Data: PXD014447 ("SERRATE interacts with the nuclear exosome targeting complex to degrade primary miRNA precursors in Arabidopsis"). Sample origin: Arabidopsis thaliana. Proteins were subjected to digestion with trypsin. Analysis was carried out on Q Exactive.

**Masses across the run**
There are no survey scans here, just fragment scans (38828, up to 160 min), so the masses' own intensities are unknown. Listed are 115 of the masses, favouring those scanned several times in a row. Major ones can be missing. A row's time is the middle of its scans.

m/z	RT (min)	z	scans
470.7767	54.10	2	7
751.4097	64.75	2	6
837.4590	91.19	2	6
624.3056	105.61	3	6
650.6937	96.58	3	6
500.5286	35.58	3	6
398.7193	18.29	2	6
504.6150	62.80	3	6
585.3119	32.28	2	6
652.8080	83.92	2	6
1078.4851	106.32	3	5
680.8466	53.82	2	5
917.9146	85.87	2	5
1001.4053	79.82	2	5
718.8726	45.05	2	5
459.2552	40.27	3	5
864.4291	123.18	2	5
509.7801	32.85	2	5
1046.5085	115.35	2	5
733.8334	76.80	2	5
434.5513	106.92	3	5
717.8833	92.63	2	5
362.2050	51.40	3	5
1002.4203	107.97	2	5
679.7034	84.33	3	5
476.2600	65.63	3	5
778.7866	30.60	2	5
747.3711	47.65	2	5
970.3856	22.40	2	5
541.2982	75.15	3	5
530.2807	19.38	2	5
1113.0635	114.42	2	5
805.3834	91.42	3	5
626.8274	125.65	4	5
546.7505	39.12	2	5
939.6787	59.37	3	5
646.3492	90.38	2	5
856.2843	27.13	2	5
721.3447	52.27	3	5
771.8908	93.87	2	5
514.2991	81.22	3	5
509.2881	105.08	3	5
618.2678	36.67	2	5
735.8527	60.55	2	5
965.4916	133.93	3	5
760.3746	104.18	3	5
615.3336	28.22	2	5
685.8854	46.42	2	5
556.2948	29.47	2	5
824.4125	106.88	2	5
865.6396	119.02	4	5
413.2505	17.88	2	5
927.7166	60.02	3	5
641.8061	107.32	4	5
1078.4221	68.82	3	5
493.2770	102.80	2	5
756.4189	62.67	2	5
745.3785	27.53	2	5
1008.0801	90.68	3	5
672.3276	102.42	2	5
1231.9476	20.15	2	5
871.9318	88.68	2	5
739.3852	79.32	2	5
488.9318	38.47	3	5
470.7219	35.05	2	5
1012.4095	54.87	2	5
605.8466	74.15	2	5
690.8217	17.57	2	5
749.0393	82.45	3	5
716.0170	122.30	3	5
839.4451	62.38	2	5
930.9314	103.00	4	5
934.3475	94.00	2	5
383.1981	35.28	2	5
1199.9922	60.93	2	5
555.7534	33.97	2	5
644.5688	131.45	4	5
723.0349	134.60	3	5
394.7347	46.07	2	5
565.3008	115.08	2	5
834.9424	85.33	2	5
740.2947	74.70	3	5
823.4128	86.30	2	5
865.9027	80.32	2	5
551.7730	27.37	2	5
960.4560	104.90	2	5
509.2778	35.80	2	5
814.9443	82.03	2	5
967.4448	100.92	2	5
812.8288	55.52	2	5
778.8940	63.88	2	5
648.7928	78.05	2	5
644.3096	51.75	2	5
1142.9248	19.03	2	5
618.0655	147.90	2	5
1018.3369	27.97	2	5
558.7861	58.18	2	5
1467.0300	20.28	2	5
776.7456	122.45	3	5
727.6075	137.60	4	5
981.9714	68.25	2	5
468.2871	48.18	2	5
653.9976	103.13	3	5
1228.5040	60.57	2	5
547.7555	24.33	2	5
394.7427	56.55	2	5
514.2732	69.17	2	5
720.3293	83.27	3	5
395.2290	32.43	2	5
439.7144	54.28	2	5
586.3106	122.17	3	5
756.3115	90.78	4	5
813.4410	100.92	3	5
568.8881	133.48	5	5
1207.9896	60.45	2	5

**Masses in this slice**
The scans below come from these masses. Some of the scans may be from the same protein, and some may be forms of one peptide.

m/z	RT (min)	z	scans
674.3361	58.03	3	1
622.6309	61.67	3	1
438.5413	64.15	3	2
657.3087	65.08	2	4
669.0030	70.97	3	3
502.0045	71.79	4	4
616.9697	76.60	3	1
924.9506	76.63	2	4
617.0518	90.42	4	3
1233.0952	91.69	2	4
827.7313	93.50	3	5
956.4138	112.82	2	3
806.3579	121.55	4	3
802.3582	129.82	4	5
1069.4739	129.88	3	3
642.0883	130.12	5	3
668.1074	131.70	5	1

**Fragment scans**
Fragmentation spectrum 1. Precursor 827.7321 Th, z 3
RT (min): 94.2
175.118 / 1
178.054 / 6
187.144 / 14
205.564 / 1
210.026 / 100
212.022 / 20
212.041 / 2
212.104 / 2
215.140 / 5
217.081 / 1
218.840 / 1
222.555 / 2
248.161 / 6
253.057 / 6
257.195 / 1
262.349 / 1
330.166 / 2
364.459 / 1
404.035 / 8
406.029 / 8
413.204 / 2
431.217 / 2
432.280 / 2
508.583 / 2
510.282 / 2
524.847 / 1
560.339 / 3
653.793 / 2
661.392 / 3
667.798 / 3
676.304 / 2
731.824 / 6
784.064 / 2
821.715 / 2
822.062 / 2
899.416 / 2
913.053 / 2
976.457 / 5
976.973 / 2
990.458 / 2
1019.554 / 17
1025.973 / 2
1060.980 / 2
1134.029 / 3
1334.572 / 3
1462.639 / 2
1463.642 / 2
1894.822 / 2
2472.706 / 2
Putative peptide: TLDTVHHDDFH(ox)QPNFTGAAITK - very low; else TLDTVH(ox)HDDFHQPNFTGAAITK - very low; else TLDTVHH(ox)DDFHQPNFTGAAITK - very low
Too few site-determining ions to place the modification firmly.
Fragment assignments for the leading candidate:
* 187.14 = a2
* 215.14 = b2
* 248.16 = y2
* 330.17 = b3
* 413.20 = b4-H2O
* 431.22 = b4
* 432.28 = y4
* 510.28 = y10++
* 560.34 = y6
* 661.39 = y7
* 667.80 = b11++
* 731.82 = b12++
* 821.72 = precursor-H2O+++
* 822.06 = precursor-NH3+++
* 899.42 = y16-NH3++
* 976.46 = y17++
* 1019.55 = y10
* 1025.97 = y18++
* 1060.98 = b19++
* 1134.03 = y20++
* 1334.57 = b11
* 1462.64 = b12
* 1463.64 = b12 iso1

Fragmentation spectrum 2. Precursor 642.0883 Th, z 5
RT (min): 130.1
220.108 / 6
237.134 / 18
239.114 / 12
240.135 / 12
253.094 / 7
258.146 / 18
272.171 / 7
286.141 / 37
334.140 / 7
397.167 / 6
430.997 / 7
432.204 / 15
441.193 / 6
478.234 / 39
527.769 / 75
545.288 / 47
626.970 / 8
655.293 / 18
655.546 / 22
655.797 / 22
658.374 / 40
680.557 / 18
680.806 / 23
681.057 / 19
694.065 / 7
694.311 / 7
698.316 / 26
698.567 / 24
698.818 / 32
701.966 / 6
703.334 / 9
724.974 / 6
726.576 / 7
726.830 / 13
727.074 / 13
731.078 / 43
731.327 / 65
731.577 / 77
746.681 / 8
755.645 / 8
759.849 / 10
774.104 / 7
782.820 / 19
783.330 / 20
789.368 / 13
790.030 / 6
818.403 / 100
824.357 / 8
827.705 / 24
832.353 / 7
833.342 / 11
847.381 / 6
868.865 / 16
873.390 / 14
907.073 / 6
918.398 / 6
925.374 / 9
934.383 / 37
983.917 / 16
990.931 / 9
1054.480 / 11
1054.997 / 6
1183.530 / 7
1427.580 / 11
Putative peptide: DGLMATHDEETENFFRGSDVHC(cam)ILC(cam)PR - very high
Fragment assignments:
* 258.15 = a3
* 272.17 = y2
* 286.14 = b3
* 397.17 = internal-VHC(cam)
* 432.20 = y3
* 441.19 = internal-MATH
* 478.23 = y7++
* 527.77 = y8++
* 545.29 = y4
* 658.37 = y5
* 703.33 = y17+++
* 789.37 = y19+++
* 818.40 = y6
* 827.71 = y20+++
* 873.39 = y21+++
* 907.07 = y22+++
* 1183.53 = y19++

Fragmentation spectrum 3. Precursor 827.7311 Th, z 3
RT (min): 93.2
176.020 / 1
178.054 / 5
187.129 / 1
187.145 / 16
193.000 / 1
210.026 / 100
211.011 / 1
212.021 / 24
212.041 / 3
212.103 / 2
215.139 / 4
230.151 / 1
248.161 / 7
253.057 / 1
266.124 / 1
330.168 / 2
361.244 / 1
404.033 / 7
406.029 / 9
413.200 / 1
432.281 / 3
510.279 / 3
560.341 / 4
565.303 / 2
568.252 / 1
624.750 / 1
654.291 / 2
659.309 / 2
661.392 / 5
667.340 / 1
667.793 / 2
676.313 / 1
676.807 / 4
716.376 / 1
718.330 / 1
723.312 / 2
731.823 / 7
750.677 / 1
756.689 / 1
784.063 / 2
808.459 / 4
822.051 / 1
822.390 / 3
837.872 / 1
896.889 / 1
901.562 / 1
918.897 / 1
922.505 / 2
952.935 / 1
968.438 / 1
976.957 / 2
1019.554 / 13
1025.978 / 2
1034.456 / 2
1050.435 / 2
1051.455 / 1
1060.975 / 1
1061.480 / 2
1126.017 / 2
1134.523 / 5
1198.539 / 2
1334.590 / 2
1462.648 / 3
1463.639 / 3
Putative peptide: TLDTVHH(ox)DDFHQPNFTGAAITK - low; else TLDTVHHDDFH(ox)QPNFTGAAITK - very low; else TLDTVH(ox)HDDFHQPNFTGAAITK - very low
Too few site-determining ions to place the modification firmly.
Fragment assignments for the leading candidate:
* 187.15 = a2
* 215.14 = b2
* 230.15 = y2-H2O
* 248.16 = y2
* 330.17 = b3
* 361.24 = y3
* 413.20 = b4-H2O
* 432.28 = y4
* 510.28 = y10++
* 560.34 = y6
* 565.30 = y11-H2O++
* 661.39 = y7
* 667.34 = b6
* 667.79 = b11++
* 716.38 = y13++
* 723.31 = b12-NH3++
* 731.82 = b12++
* 808.46 = y8
* 822.05 = precursor-NH3+++
* 822.39 = y15-H2O++
* 922.51 = y9
* 1019.55 = y10
* 1025.98 = y18++
* 1050.44 = b9
* 1060.98 = b19++
* 1061.48 = b19++ iso1
* 1334.59 = b11
* 1462.65 = b12
* 1463.64 = b12 iso1

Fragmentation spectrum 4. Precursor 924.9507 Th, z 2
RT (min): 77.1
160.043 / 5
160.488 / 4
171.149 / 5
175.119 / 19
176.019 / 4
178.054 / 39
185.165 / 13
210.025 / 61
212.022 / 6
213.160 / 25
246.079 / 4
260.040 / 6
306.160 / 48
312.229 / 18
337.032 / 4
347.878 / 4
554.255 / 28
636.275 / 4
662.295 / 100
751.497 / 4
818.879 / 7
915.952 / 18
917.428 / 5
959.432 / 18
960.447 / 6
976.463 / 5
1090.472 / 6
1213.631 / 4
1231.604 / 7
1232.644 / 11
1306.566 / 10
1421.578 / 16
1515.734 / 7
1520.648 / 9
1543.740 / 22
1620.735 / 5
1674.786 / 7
Putative peptide: IVVVDSEMPSRGGSEMR - very high
Fragment assignments:
* 175.12 = y1
* 185.17 = a2
* 213.16 = b2
* 306.16 = y2
* 312.23 = b3
* 554.26 = y10++
* 636.28 = y6
* 662.30 = y12++
* 818.88 = y15++
* 915.95 = precursor-H2O++
* 959.43 = y9-NH3
* 976.46 = y9
* 1090.47 = y10-NH3
* 1213.63 = b11
* 1306.57 = y12-NH3
* 1421.58 = y13-NH3
* 1520.65 = y14-NH3
* 1543.74 = b15
* 1674.79 = b16

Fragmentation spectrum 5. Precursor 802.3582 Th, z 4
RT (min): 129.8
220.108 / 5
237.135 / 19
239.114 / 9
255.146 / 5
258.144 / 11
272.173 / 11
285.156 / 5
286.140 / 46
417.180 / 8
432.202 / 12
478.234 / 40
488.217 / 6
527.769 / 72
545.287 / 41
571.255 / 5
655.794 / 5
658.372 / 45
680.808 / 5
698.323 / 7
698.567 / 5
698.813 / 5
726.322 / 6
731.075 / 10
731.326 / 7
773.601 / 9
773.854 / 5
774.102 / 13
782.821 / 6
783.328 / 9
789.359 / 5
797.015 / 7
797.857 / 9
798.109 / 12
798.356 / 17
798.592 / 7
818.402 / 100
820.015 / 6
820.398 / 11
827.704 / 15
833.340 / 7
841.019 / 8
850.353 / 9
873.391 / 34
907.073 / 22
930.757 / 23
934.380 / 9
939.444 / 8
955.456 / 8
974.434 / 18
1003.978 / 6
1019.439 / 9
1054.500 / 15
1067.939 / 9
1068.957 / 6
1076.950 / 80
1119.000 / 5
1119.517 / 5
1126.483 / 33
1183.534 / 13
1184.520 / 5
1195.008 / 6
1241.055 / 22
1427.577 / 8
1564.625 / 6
Same neutral mass as scan 2, at another charge and at about the same time. Recurring here: scan 2's y6, y7++, y8++, y19++, y19+++, y20+++, y21+++ and y22+++.
Putative peptide: DGLMATHDEETENFFRGSDVHC(cam)ILC(cam)PR - very high
Fragment assignments:
* 237.14 = internal-VH
* 239.11 = internal-TH
* 255.15 = y2-NH3
* 258.14 = a3
* 272.17 = y2
* 286.14 = b3
* 417.18 = b4
* 432.20 = y3
* 478.23 = y7++
* 488.22 = b5
* 527.77 = y8++
* 545.29 = y4
* 571.26 = b6-H2O
* 658.37 = y5
* 726.32 = b7
* 731.08 = y24++++
* 731.33 = y24++++ iso1
* 773.60 = y26++++
* 773.85 = y26++++ iso1
* 774.10 = y26++++ iso2
* 789.36 = y19+++
* 797.02 = b21+++
* 797.86 = precursor-H2O++++
* 798.11 = precursor-NH3++++
* 798.36 = precursor-NH3++++ iso1
* 818.40 = y6
* 827.70 = y20+++
* 850.35 = b22+++
* 873.39 = y21+++
* 907.07 = y22+++
* 930.76 = y23+++
* 939.44 = y15++
* 955.46 = y7
* 974.43 = y24+++
* 1003.98 = y16++
* 1019.44 = b18++
* 1054.50 = y17++
* 1067.94 = b19-H2O++
* 1076.95 = b19++
* 1119.00 = y18++
* 1126.48 = b20++
* 1183.53 = y19++
* 1195.01 = b21++
* 1241.06 = y20++

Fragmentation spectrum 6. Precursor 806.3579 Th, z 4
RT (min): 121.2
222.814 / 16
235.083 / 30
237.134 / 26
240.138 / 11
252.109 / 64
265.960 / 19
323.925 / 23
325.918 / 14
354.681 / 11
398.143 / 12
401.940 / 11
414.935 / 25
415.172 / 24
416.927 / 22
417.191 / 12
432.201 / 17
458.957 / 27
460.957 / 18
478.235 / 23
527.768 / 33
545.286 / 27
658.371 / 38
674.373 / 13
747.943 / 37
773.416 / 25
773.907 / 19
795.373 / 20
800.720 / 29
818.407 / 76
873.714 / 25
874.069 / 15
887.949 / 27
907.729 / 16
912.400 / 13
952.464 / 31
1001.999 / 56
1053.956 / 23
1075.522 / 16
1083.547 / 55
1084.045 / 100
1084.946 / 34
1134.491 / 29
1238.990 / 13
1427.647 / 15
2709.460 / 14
Compared with scan 2, this peptide measures about 16.00 Da heavier. The peaks in common include that scan's y3, y4, y5, y6, y7++ and y8++.
Putative peptide: DGLM(ox)ATHDEETENFFRGSDVHC(cam)ILC(cam)PR - low
Fragment assignments:
* 432.20 = y3
* 478.24 = y7++
* 527.77 = y8++
* 545.29 = y4
* 658.37 = y5
* 818.41 = y6
* 1084.95 = b19++
* 1134.49 = b20++

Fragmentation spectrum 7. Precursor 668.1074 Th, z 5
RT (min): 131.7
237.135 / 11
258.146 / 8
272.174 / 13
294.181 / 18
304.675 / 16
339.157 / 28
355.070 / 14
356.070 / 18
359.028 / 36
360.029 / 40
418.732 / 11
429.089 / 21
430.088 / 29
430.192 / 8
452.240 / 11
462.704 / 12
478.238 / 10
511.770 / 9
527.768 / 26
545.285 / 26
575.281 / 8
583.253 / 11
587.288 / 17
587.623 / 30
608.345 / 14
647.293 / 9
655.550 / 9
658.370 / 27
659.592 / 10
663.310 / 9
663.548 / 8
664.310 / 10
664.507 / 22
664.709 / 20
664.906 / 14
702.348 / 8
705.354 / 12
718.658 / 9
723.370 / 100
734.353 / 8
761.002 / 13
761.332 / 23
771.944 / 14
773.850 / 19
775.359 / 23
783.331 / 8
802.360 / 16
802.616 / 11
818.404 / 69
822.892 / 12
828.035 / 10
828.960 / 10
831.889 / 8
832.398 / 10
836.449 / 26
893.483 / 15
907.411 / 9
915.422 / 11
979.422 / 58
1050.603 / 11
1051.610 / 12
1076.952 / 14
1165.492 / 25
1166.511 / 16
Putative peptide: KDGLMATHDEETENFFRGSDVHC(cam)ILC(cam)PR at M+2 - low
Fragment assignments:
* 272.17 = y2
* 478.24 = y7++
* 527.77 = y8++
* 545.29 = b5
* 658.37 = y5
* 664.31 = precursor-NH3^5
* 664.51 = precursor-NH3^5 iso1
* 664.71 = precursor-NH3^5 iso2
* 664.91 = precursor-NH3^5 iso3
* 761.00 = b20+++
* 761.33 = b20+++ iso1
* 818.40 = y6

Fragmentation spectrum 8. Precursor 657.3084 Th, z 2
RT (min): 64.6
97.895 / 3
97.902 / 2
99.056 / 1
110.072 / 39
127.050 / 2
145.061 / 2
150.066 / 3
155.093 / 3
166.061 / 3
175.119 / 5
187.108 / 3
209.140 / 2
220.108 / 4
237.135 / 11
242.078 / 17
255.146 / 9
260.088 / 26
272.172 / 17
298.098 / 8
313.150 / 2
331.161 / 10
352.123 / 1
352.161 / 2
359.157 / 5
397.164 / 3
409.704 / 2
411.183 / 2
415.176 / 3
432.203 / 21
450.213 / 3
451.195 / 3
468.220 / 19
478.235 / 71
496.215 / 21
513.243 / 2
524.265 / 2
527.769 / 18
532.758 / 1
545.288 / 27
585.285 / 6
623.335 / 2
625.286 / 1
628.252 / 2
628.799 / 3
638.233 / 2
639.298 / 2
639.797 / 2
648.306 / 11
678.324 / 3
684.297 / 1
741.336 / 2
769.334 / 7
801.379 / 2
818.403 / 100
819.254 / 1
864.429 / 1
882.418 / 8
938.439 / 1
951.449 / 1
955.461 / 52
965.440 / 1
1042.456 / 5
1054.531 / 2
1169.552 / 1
Compared with scan 5, this peptide measures about 1892.80 Da lighter. The peaks in common include scan 5's y2, y3, y4, y6, y7, y7++ and y8++.
Putative peptide: GSDVHC(cam)ILC(cam)PR - very high
Fragment assignments:
* 110.07 = Imm-H
* 127.05 = b2-H2O
* 145.06 = b2
* 175.12 = y1
* 209.14 = internal-VH-CO
* 237.14 = internal-VH
* 242.08 = b3-H2O
* 255.15 = y2-NH3
* 260.09 = b3
* 272.17 = y2
* 298.10 = internal-HC(cam)
* 331.16 = a4
* 352.16 = internal-DVH
* 359.16 = b4
* 397.16 = internal-VHC(cam)
* 409.70 = y6++
* 411.18 = internal-HC(cam)I
* 415.18 = y3-NH3
* 432.20 = y3
* 468.22 = a5
* 478.24 = y7++
* 496.22 = b5
* 524.27 = internal-HC(cam)IL
* 527.77 = y8++
* 545.29 = y4
* 585.29 = y9++
* 628.80 = y10++
* 638.23 = b6-H2O
* 648.31 = precursor-H2O++
* 741.34 = a7
* 769.33 = b7
* 801.38 = y6-NH3
* 818.40 = y6
* 882.42 = b8
* 938.44 = y7-NH3
* 955.46 = y7
* 1042.46 = b9
* 1054.53 = y8
* 1169.55 = y9

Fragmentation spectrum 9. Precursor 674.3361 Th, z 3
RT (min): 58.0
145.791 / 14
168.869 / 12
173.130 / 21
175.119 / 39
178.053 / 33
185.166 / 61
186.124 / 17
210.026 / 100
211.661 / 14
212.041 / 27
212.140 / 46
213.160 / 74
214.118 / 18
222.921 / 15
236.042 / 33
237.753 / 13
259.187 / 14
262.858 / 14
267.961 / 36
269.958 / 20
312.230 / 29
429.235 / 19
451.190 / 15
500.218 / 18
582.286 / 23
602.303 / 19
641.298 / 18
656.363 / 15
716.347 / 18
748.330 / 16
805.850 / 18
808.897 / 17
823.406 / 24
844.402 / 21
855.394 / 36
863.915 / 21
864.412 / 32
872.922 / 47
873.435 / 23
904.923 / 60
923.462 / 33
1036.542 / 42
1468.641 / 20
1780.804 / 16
Putative peptide: IVVVDSEM(ox)PSRGGSEMRR - low; else IVVVDSEMPSRGGSEM(ox)RR - low
Too few site-determining ions to place the modification firmly.
Fragment assignments for the leading candidate:
* 175.12 = y1
* 185.17 = a2
* 213.16 = b2
* 312.23 = b3
* 716.35 = y13-CH4SO++
* 748.33 = y13++
* 805.85 = y14++
* 855.39 = y15++
* 872.92 = y16-CH4SO++
* 904.92 = y16++

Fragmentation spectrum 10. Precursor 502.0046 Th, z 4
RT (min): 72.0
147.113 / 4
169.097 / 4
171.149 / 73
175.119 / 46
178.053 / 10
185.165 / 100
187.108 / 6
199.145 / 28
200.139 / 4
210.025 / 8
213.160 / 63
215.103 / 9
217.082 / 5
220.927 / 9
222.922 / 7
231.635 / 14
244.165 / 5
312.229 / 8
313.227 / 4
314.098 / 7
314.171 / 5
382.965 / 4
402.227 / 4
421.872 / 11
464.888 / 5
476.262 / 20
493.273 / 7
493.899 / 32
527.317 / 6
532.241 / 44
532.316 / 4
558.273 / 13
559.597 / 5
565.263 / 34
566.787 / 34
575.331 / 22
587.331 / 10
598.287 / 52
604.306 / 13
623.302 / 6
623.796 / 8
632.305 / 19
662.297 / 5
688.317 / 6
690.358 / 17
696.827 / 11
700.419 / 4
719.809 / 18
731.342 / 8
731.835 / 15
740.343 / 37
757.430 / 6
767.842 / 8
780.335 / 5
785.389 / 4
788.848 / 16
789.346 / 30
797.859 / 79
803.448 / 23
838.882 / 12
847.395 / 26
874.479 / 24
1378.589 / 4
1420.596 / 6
Compared with scan 4, the neutral mass is about 156.10 Da heavier. Shared peaks include scan 4's b2, b3 and y1. Moved by the same mass, divided by the ion's charge: scan 4's y10++ to 632.31 (y11++ here), y12++ to 740.34 (y13++ here).
Putative peptide: IVVVDSEMPSRGGSEMRR - very high
Fragment assignments:
* 171.15 = internal-VV-CO
* 175.12 = y1
* 185.17 = a2
* 187.11 = internal-VD-CO
* 199.15 = internal-VV
* 213.16 = b2
* 215.10 = internal-VD
* 217.08 = internal-SE
* 231.64 = y3++
* 312.23 = b3
* 314.17 = internal-VVD
* 421.87 = y11+++
* 464.89 = y12+++
* 493.90 = y13+++
* 532.24 = y14+++
* 558.27 = y10-NH3++
* 565.26 = y15+++
* 566.79 = y10++
* 598.29 = y16+++
* 623.30 = y11-H2O++
* 623.80 = y11-NH3++
* 632.31 = y11++
* 688.32 = y12-NH3++
* 696.83 = y12++
* 731.34 = y13-H2O++
* 731.84 = y13-NH3++
* 740.34 = y13++
* 788.85 = y14-H2O++
* 789.35 = y14-NH3++
* 797.86 = y14++
* 838.88 = y15-NH3++
* 847.40 = y15++

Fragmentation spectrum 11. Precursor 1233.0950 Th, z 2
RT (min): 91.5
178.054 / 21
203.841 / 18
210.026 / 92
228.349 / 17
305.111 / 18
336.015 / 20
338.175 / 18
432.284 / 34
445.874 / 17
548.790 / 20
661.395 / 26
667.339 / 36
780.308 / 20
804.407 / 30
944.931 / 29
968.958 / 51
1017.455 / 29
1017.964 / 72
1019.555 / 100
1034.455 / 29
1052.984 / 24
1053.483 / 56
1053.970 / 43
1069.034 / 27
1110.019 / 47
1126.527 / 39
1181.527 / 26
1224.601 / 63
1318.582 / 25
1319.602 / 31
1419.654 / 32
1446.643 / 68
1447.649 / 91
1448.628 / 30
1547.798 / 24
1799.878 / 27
Putative peptide: TLDTVHHDDFHQPNFTGAAITK - high
Fragment assignments:
* 432.28 = y4
* 661.40 = y7
* 667.34 = b6
* 804.41 = b7
* 944.93 = b16-NH3++
* 1017.46 = b18++
* 1019.56 = y10
* 1034.46 = b9
* 1052.98 = b19++
* 1053.48 = b19++ iso1
* 1181.53 = b10
* 1224.60 = precursor-NH3++
* 1318.58 = b11
* 1446.64 = b12
* 1447.65 = b12 iso1

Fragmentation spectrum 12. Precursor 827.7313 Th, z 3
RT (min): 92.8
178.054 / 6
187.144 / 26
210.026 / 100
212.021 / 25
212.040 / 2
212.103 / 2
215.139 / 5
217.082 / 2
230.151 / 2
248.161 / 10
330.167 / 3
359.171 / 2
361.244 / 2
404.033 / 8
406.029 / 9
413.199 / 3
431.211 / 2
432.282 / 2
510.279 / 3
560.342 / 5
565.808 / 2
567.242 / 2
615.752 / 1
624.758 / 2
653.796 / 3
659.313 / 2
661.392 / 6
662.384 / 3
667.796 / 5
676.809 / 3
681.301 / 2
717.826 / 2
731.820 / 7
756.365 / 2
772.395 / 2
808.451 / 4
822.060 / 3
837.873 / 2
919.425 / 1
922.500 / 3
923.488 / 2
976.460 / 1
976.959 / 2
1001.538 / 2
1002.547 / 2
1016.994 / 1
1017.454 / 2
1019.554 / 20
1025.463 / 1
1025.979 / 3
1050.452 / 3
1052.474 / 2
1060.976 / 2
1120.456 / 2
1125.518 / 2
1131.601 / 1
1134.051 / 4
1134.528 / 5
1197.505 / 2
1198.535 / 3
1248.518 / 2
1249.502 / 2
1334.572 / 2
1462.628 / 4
Putative peptide: unidentified

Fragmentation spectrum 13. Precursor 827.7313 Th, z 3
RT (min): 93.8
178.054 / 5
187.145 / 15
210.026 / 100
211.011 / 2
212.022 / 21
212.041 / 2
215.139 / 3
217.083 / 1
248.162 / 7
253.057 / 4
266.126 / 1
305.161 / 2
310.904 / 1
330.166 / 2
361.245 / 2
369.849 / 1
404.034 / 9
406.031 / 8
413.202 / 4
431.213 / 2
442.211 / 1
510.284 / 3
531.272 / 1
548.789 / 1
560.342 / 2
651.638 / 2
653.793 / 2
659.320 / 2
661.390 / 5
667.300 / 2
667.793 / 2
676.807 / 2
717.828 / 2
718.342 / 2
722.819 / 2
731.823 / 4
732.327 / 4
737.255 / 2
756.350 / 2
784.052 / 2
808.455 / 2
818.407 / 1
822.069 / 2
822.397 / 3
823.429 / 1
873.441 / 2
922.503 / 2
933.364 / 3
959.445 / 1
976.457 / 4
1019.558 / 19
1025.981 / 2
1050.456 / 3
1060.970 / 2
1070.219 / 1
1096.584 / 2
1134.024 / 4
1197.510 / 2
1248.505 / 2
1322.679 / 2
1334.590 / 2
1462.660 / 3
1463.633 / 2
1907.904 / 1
Putative peptide: TLDTVH(ox)HDDFHQPNFTGAAITK - very low; else TLDTVHH(ox)DDFHQPNFTGAAITK - very low
Too few site-determining ions to place the modification firmly.
Fragment assignments for the leading candidate:
* 187.15 = a2
* 215.14 = b2
* 248.16 = y2
* 330.17 = b3
* 361.25 = y3
* 413.20 = b4-H2O
* 431.21 = b4
* 510.28 = y10++
* 560.34 = y6
* 661.39 = y7
* 667.79 = b11++
* 722.82 = b12-H2O++
* 731.82 = b12++
* 732.33 = b12++ iso1
* 808.46 = y8
* 822.07 = precursor-NH3+++
* 822.40 = y15-H2O++
* 922.50 = y9
* 976.46 = y17++
* 1019.56 = y10
* 1025.98 = y18++
* 1050.46 = b9
* 1060.97 = b19++
* 1134.02 = y20++
* 1197.51 = b10
* 1334.59 = b11
* 1462.66 = b12

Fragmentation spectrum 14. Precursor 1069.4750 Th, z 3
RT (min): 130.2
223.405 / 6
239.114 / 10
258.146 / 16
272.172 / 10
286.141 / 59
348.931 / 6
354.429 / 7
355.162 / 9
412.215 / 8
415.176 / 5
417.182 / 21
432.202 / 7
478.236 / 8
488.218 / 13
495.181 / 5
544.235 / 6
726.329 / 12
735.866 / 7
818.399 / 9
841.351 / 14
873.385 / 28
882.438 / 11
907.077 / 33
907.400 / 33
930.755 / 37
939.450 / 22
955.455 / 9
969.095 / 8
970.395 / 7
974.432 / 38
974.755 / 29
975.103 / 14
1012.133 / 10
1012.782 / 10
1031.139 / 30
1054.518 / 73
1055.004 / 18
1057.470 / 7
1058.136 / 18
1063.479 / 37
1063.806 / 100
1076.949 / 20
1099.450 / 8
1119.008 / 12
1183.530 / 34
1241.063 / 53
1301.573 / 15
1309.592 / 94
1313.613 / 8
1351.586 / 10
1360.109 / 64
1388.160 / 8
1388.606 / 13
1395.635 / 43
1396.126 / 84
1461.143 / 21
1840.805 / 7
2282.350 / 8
The same neutral mass as scan 5, at another charge and at about the same time. Shared peaks include scan 5's y6, y7, y7++, y15++, y18++, y19++, y20++ and y24+++.
Putative peptide: DGLMATHDEETENFFRGSDVHC(cam)ILC(cam)PR - very high
Fragment assignments:
* 239.11 = internal-TH
* 258.15 = a3
* 272.17 = y2
* 286.14 = b3
* 415.18 = y3-NH3
* 417.18 = b4
* 432.20 = y3
* 478.24 = y7++
* 488.22 = b5
* 726.33 = b7
* 818.40 = y6
* 841.35 = b8
* 882.44 = y14++
* 939.45 = y15++
* 955.46 = y7
* 970.40 = b9
* 974.43 = y24+++
* 1012.13 = y25+++
* 1031.14 = y26+++
* 1054.52 = y8
* 1063.48 = precursor-H2O+++
* 1063.81 = precursor-NH3+++
* 1076.95 = b19++
* 1099.45 = b10
* 1119.01 = y18++
* 1183.53 = y19++
* 1241.06 = y20++
* 1309.59 = y21++
* 1313.61 = y11
* 1351.59 = y22-NH3++
* 1360.11 = y22++
* 1395.64 = y23++
* 1396.13 = y23++ iso1
* 1461.14 = y24++

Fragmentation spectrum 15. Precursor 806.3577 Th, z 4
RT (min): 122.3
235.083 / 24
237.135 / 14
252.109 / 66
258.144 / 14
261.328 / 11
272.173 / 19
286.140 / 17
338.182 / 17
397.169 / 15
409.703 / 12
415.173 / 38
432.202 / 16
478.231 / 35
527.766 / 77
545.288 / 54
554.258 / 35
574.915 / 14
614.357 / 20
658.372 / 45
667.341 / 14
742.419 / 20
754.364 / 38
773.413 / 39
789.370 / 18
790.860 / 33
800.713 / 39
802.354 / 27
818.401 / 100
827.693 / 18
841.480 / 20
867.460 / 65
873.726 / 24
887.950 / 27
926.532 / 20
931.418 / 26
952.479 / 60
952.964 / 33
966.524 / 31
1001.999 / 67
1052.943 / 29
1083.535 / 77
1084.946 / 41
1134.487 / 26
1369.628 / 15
Relative to scan 2, this peptide measures about 16.00 Da heavier. Shared peaks include that scan's y3, y4, y5, y6, y7++, y8++, y19+++ and y20+++.
Putative peptide: DGLM(ox)ATHDEETENFFRGSDVHC(cam)ILC(cam)PR - high
Fragment assignments:
* 258.14 = a3
* 272.17 = y2
* 286.14 = b3
* 409.70 = y6++
* 415.17 = b4-H2O
* 432.20 = y3
* 478.23 = y7++
* 527.77 = y8++
* 545.29 = y4
* 658.37 = y5
* 789.37 = y19+++
* 802.35 = b21+++
* 818.40 = y6
* 827.69 = y20+++
* 1084.95 = b19++
* 1134.49 = b20++
Probable co-eluting peptide: ELC(cam)DQVLSLSEYR (2+), giving y2 338.18, y4 554.26, y5 667.34, y7 867.46, y8 966.52

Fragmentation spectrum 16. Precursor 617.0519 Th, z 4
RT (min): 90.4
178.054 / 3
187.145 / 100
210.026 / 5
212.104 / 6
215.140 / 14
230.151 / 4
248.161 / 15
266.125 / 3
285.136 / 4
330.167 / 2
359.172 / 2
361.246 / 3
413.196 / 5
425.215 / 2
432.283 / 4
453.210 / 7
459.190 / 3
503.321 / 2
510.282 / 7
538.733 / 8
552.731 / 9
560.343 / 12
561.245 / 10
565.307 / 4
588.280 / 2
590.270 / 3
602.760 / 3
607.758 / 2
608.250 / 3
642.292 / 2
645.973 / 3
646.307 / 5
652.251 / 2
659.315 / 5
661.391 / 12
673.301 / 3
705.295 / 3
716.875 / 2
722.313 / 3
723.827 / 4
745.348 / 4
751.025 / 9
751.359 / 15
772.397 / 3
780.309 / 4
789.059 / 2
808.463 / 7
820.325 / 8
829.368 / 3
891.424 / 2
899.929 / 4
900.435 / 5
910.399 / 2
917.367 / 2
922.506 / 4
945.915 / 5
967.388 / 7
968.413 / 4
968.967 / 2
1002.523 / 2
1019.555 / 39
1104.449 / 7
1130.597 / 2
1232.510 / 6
Same neutral mass as scan 11, in a different charge state. Shared peaks include that scan's y4, y7 and y10.
Putative peptide: TLDTVHHDDFHQPNFTGAAITK - very high
Fragment assignments:
* 187.15 = a2
* 212.10 = internal-PN
* 215.14 = b2
* 230.15 = y2-H2O
* 248.16 = y2
* 266.13 = internal-HQ
* 285.14 = internal-FH
* 330.17 = b3
* 359.17 = internal-PNF
* 361.25 = y3
* 413.20 = internal-FHQ
* 432.28 = y4
* 453.21 = internal-DTVH
* 503.32 = y5
* 510.28 = y10++
* 560.34 = y6
* 565.31 = y11-H2O++
* 588.28 = internal-PNFTGA
* 645.97 = y17+++
* 646.31 = y17+++ iso1
* 661.39 = y7
* 723.83 = b12++
* 751.03 = y20+++
* 751.36 = y20+++ iso1
* 808.46 = y8
* 829.37 = b14++
* 891.42 = y16-NH3++
* 899.93 = y16++
* 900.44 = y16++ iso1
* 922.51 = y9
* 1002.52 = y10-NH3
* 1019.56 = y10
* 1130.60 = y11-NH3

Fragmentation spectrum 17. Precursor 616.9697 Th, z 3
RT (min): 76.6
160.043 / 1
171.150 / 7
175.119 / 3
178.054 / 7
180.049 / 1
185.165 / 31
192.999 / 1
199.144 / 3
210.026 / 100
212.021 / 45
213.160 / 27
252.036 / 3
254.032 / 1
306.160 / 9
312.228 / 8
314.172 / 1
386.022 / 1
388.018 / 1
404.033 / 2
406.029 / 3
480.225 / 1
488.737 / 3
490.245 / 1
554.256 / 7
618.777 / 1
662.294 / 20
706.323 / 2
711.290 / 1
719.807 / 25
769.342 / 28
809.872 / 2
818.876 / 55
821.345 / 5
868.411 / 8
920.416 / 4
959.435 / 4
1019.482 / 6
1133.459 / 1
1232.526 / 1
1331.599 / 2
The same neutral mass as scan 4, in a different charge state. Recurring here: scan 4's b2, b3, y1, y2, y10++, y12++ and y15++.
Putative peptide: IVVVDSEMPSRGGSEMR - very high
Fragment assignments:
* 171.15 = internal-VV-CO
* 175.12 = y1
* 185.17 = a2
* 199.14 = internal-VV
* 213.16 = b2
* 306.16 = y2
* 312.23 = b3
* 314.17 = internal-VVD
* 480.23 = y9-NH3++
* 488.74 = y9++
* 554.26 = y10++
* 618.78 = y11++
* 662.29 = y12++
* 711.29 = y13-NH3++
* 719.81 = y13++
* 769.34 = y14++
* 809.87 = y15-H2O++
* 818.88 = y15++
* 868.41 = y16++
* 959.44 = y9-NH3

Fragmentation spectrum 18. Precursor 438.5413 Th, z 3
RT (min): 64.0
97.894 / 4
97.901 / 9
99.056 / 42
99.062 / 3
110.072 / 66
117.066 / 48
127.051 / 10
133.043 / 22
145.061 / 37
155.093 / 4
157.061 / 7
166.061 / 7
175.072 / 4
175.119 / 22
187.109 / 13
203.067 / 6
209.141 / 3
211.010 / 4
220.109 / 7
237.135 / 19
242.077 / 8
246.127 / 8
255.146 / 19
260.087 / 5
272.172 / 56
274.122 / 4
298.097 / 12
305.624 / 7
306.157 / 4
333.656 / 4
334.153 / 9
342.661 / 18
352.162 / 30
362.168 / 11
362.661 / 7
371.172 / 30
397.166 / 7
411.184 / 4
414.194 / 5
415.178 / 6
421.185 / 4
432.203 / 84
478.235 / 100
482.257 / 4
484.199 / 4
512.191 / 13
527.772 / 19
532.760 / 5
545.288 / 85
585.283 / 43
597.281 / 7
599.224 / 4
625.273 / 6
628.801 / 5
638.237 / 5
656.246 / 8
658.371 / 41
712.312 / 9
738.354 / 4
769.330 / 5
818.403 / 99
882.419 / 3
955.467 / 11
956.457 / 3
Same neutral mass as scan 8, in a different charge state. The peaks in common include scan 8's y3, y4, y6, y7, y7++, y8++, y9++ and y10++.
Putative peptide: GSDVHC(cam)ILC(cam)PR - very high
Fragment assignments:
* 110.07 = Imm-H
* 117.07 = a2
* 127.05 = b2-H2O
* 133.04 = Imm-C(cam)
* 145.06 = b2
* 175.07 = internal-SD-CO
* 175.12 = y1
* 203.07 = internal-SD
* 209.14 = internal-VH-CO
* 237.14 = internal-VH
* 242.08 = b3-H2O
* 246.13 = internal-C(cam)I-CO
* 255.15 = y2-NH3
* 260.09 = b3
* 272.17 = y2
* 274.12 = internal-C(cam)I
* 298.10 = internal-HC(cam)
* 352.16 = internal-DVH
* 397.17 = internal-VHC(cam)
* 411.18 = internal-HC(cam)I
* 414.19 = y3-H2O
* 415.18 = y3-NH3
* 432.20 = y3
* 478.24 = y7++
* 512.19 = internal-DVHC(cam)
* 527.77 = y8++
* 545.29 = y4
* 585.28 = y9++
* 628.80 = y10++
* 638.24 = b6-H2O
* 656.25 = b6
* 658.37 = y5
* 769.33 = b7
* 818.40 = y6
* 882.42 = b8
* 955.47 = y7

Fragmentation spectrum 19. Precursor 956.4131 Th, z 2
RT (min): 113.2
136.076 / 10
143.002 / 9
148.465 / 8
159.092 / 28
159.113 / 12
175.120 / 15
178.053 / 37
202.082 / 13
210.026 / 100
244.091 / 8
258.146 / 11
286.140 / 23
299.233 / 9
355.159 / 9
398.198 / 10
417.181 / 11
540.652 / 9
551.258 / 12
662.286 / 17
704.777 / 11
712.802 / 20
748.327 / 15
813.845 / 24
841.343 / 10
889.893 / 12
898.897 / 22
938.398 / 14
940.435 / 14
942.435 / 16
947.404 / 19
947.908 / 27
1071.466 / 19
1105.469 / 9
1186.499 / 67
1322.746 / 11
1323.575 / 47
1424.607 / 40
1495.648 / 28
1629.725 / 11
Against scan 14, the neutral mass is about 1294.59 Da lighter. Recurring here: scan 14's b3, b4 and b8. Moved by the same mass, divided by the ion's charge: that scan's y21++ to 662.29 (y10++ here), y22++ to 712.80 (y11++ here), y23++ to 748.33 (y12++ here), y24++ to 813.85 (y13++ here).
Putative peptide: DGLMATHDEETENFFR - very high
Fragment assignments:
* 175.12 = y1
* 244.09 = internal-EN
* 258.15 = a3
* 286.14 = b3
* 417.18 = b4
* 662.29 = y10++
* 712.80 = y11++
* 748.33 = y12++
* 813.85 = y13++
* 841.34 = b8
* 889.89 = y15-H2O++
* 898.90 = y15++
* 942.44 = y7
* 947.40 = precursor-H2O++
* 947.91 = precursor-NH3++
* 1071.47 = y8
* 1186.50 = y9
* 1323.58 = y10
* 1424.61 = y11
* 1495.65 = y12

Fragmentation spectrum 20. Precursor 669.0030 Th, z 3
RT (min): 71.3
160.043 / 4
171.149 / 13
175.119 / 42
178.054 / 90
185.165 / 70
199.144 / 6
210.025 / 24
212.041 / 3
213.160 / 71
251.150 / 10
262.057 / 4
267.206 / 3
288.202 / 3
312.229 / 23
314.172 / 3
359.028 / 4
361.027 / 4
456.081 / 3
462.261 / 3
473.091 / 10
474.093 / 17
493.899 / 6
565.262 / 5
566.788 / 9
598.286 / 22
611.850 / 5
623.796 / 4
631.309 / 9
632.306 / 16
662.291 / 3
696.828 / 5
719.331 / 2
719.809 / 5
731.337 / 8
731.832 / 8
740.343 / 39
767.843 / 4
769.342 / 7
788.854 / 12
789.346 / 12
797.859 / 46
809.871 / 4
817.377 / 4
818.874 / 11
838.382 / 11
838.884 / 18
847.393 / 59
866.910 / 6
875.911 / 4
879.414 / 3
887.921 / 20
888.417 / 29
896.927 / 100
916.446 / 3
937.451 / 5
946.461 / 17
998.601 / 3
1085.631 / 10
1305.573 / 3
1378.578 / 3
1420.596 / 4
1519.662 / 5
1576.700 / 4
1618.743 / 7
Same neutral mass as scan 10, in a different charge state. The peaks in common include that scan's y10++, y11++, y12++, y13++, y14++, y15++, y15+++ and y16+++.
Putative peptide: IVVVDSEMPSRGGSEMRR - very high
Fragment assignments:
* 171.15 = internal-VV-CO
* 175.12 = y1
* 185.17 = a2
* 199.14 = internal-VV
* 213.16 = b2
* 312.23 = b3
* 314.17 = internal-VVD
* 462.26 = y3
* 565.26 = y15+++
* 566.79 = y10++
* 598.29 = y16+++
* 623.80 = y11-NH3++
* 631.31 = y17+++
* 632.31 = y11++
* 696.83 = y12++
* 731.34 = y13-H2O++
* 731.83 = y13-NH3++
* 740.34 = y13++
* 788.85 = y14-H2O++
* 789.35 = y14-NH3++
* 797.86 = y14++
* 838.38 = y15-H2O++
* 838.88 = y15-NH3++
* 847.39 = y15++
* 887.92 = y16-H2O++
* 888.42 = y16-NH3++
* 896.93 = y16++
* 937.45 = y17-H2O++
* 946.46 = y17++
* 1576.70 = y14-H2O

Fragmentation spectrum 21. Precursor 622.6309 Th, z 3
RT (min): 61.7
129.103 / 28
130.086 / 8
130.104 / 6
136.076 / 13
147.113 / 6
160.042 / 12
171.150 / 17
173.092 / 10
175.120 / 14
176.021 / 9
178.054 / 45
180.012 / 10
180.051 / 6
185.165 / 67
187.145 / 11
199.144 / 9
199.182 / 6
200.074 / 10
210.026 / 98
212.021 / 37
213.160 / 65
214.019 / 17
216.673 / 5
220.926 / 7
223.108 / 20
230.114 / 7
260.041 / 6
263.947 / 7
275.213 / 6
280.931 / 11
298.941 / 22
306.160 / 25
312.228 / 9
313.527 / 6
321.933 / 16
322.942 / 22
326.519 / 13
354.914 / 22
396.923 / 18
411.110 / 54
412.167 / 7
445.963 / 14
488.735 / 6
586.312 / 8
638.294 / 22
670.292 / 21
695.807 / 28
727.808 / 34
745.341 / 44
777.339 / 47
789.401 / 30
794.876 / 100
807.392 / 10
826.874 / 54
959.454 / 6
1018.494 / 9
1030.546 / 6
Putative peptide: IVVVDSEM(ox)PSRGGSEMR at M+1 - high
Fragment assignments:
* 175.12 = y1
* 185.17 = a2
* 213.16 = b2
* 306.16 = y2
* 312.23 = b3
* 488.74 = y9++
* 638.29 = y12-CH4SO++
* 670.29 = y12++
* 695.81 = y13-CH4SO++
* 727.81 = y13++
* 745.34 = y14-CH4SO++
* 777.34 = y14++
* 794.88 = y15-CH4SO++
* 826.87 = y15++

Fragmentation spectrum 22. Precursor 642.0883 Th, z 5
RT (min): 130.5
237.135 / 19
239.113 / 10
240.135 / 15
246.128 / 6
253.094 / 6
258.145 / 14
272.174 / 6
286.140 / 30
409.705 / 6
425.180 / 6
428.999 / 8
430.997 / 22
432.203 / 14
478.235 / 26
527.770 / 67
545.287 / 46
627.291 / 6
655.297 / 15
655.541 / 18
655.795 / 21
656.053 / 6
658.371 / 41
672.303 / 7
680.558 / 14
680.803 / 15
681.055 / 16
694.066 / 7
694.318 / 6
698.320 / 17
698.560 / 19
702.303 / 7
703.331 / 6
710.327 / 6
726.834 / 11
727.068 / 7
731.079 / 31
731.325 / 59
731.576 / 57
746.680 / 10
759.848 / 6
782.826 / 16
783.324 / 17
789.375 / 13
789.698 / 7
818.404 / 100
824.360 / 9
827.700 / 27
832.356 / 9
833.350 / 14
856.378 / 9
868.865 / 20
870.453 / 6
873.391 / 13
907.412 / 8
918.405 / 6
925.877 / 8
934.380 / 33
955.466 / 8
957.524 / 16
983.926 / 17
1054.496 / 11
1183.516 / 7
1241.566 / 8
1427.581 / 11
Same precursor as scan 2 and at about the same time. The peaks in common include scan 2's y4, y5, y6, y7++, y8++, y17+++, y20+++ and y21+++.
Putative peptide: DGLMATHDEETENFFRGSDVHC(cam)ILC(cam)PR - high
Fragment assignments:
* 237.14 = internal-VH
* 239.11 = internal-TH
* 253.09 = internal-HD
* 258.15 = a3
* 272.17 = y2
* 286.14 = b3
* 409.71 = y6++
* 425.18 = internal-ATHD
* 432.20 = y3
* 478.24 = y7++
* 527.77 = y8++
* 545.29 = y4
* 658.37 = y5
* 703.33 = y17+++
* 818.40 = y6
* 827.70 = y20+++
* 873.39 = y21+++
* 955.47 = y7
* 1054.50 = y17++

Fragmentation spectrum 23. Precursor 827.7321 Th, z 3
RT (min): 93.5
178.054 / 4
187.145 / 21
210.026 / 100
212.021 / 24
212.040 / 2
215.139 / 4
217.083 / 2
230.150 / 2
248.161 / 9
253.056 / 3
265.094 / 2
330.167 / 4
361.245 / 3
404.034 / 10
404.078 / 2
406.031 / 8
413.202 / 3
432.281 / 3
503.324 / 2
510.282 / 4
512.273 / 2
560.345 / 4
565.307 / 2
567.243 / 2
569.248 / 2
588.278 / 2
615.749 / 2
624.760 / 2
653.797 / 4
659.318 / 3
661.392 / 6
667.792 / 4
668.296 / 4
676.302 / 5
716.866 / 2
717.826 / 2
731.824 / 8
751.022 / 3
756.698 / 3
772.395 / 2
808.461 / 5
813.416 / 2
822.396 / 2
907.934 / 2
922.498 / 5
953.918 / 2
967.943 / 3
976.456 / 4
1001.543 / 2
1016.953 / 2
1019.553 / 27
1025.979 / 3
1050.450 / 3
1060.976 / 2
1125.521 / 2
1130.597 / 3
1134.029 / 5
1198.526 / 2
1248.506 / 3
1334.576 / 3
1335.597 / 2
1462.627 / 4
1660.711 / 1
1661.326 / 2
Relative to scan 16, this peptide measures about 16.00 Da heavier. The peaks in common include that scan's y4, y5, y6, y7, y8, y9, y10 and y10++. Moved by the same mass, divided by the ion's charge: that scan's b12++ to 731.82, y16++ to 907.93.
Putative peptide: TLDTVHH(ox)DDFHQPNFTGAAITK - low; else TLDTVH(ox)HDDFHQPNFTGAAITK - very low
Too few site-determining ions to place the modification firmly.
Fragment assignments for the leading candidate:
* 187.15 = a2
* 215.14 = b2
* 217.08 = internal-DT
* 230.15 = y2-H2O
* 248.16 = y2
* 330.17 = b3
* 361.25 = y3
* 413.20 = b4-H2O
* 432.28 = y4
* 503.32 = y5
* 510.28 = y10++
* 512.27 = b5-H2O
* 560.35 = y6
* 565.31 = y11-H2O++
* 588.28 = internal-PNFTGA
* 661.39 = y7
* 667.79 = b11++
* 668.30 = b11++ iso1
* 731.82 = b12++
* 808.46 = y8
* 822.40 = y15-H2O++
* 907.93 = y16++
* 922.50 = y9
* 967.94 = y17-NH3++
* 976.46 = y17++
* 1001.54 = y10-H2O
* 1016.95 = b18-NH3++
* 1019.55 = y10
* 1025.98 = y18++
* 1050.45 = b9
* 1060.98 = b19++
* 1125.52 = y20-NH3++
* 1130.60 = y11-NH3
* 1134.03 = y20++
* 1334.58 = b11
* 1462.63 = b12

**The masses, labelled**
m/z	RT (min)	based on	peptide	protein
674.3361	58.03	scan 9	IVVVDSEM(ox)PSRGGSEMRR (site uncertain)	PLDALPHA1
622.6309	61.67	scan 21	IVVVDSEM(ox)PSRGGSEMR at M+1	PLDALPHA1
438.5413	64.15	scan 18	GSDVHC(cam)ILC(cam)PR	PLDALPHA1
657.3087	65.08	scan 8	GSDVHC(cam)ILC(cam)PR	PLDALPHA1
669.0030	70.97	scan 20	IVVVDSEMPSRGGSEMRR	PLDALPHA1
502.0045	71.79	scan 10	IVVVDSEMPSRGGSEMRR	PLDALPHA1
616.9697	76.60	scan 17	IVVVDSEMPSRGGSEMR	PLDALPHA1
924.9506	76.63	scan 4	IVVVDSEMPSRGGSEMR	PLDALPHA1
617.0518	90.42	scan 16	TLDTVHHDDFHQPNFTGAAITK	PLDALPHA1
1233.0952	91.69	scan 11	TLDTVHHDDFHQPNFTGAAITK	PLDALPHA1
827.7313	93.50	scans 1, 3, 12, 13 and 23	TLDTVHH(ox)DDFHQPNFTGAAITK (uncertain)	PLDALPHA1, if the peptide is right
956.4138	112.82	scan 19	DGLMATHDEETENFFR	PLDALPHA1 (or a close relative)
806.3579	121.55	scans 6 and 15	DGLM(ox)ATHDEETENFFRGSDVHC(cam)ILC(cam)PR	PLDALPHA1
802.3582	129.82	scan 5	DGLMATHDEETENFFRGSDVHC(cam)ILC(cam)PR	PLDALPHA1
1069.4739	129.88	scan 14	DGLMATHDEETENFFRGSDVHC(cam)ILC(cam)PR	PLDALPHA1
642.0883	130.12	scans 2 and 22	DGLMATHDEETENFFRGSDVHC(cam)ILC(cam)PR	PLDALPHA1
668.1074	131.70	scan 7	KDGLMATHDEETENFFRGSDVHC(cam)ILC(cam)PR at M+2 (uncertain)	PLDALPHA1, if the peptide is right

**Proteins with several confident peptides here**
- Scans 2, 4, 5, 8, 9, 10, 11, 14, 15, 16, 17, 18, 19, 20, 21 and 22: 6 peptides of Phospholipase D alpha 1 (PLDALPHA1, Q38882). These scans cover residues 285-311, 335-352 and 377-398 of its 810 residues. 1 of the peptides could also come from a close relative. Scans 1, 3, 6, 7, 13 and 23 may belong here too.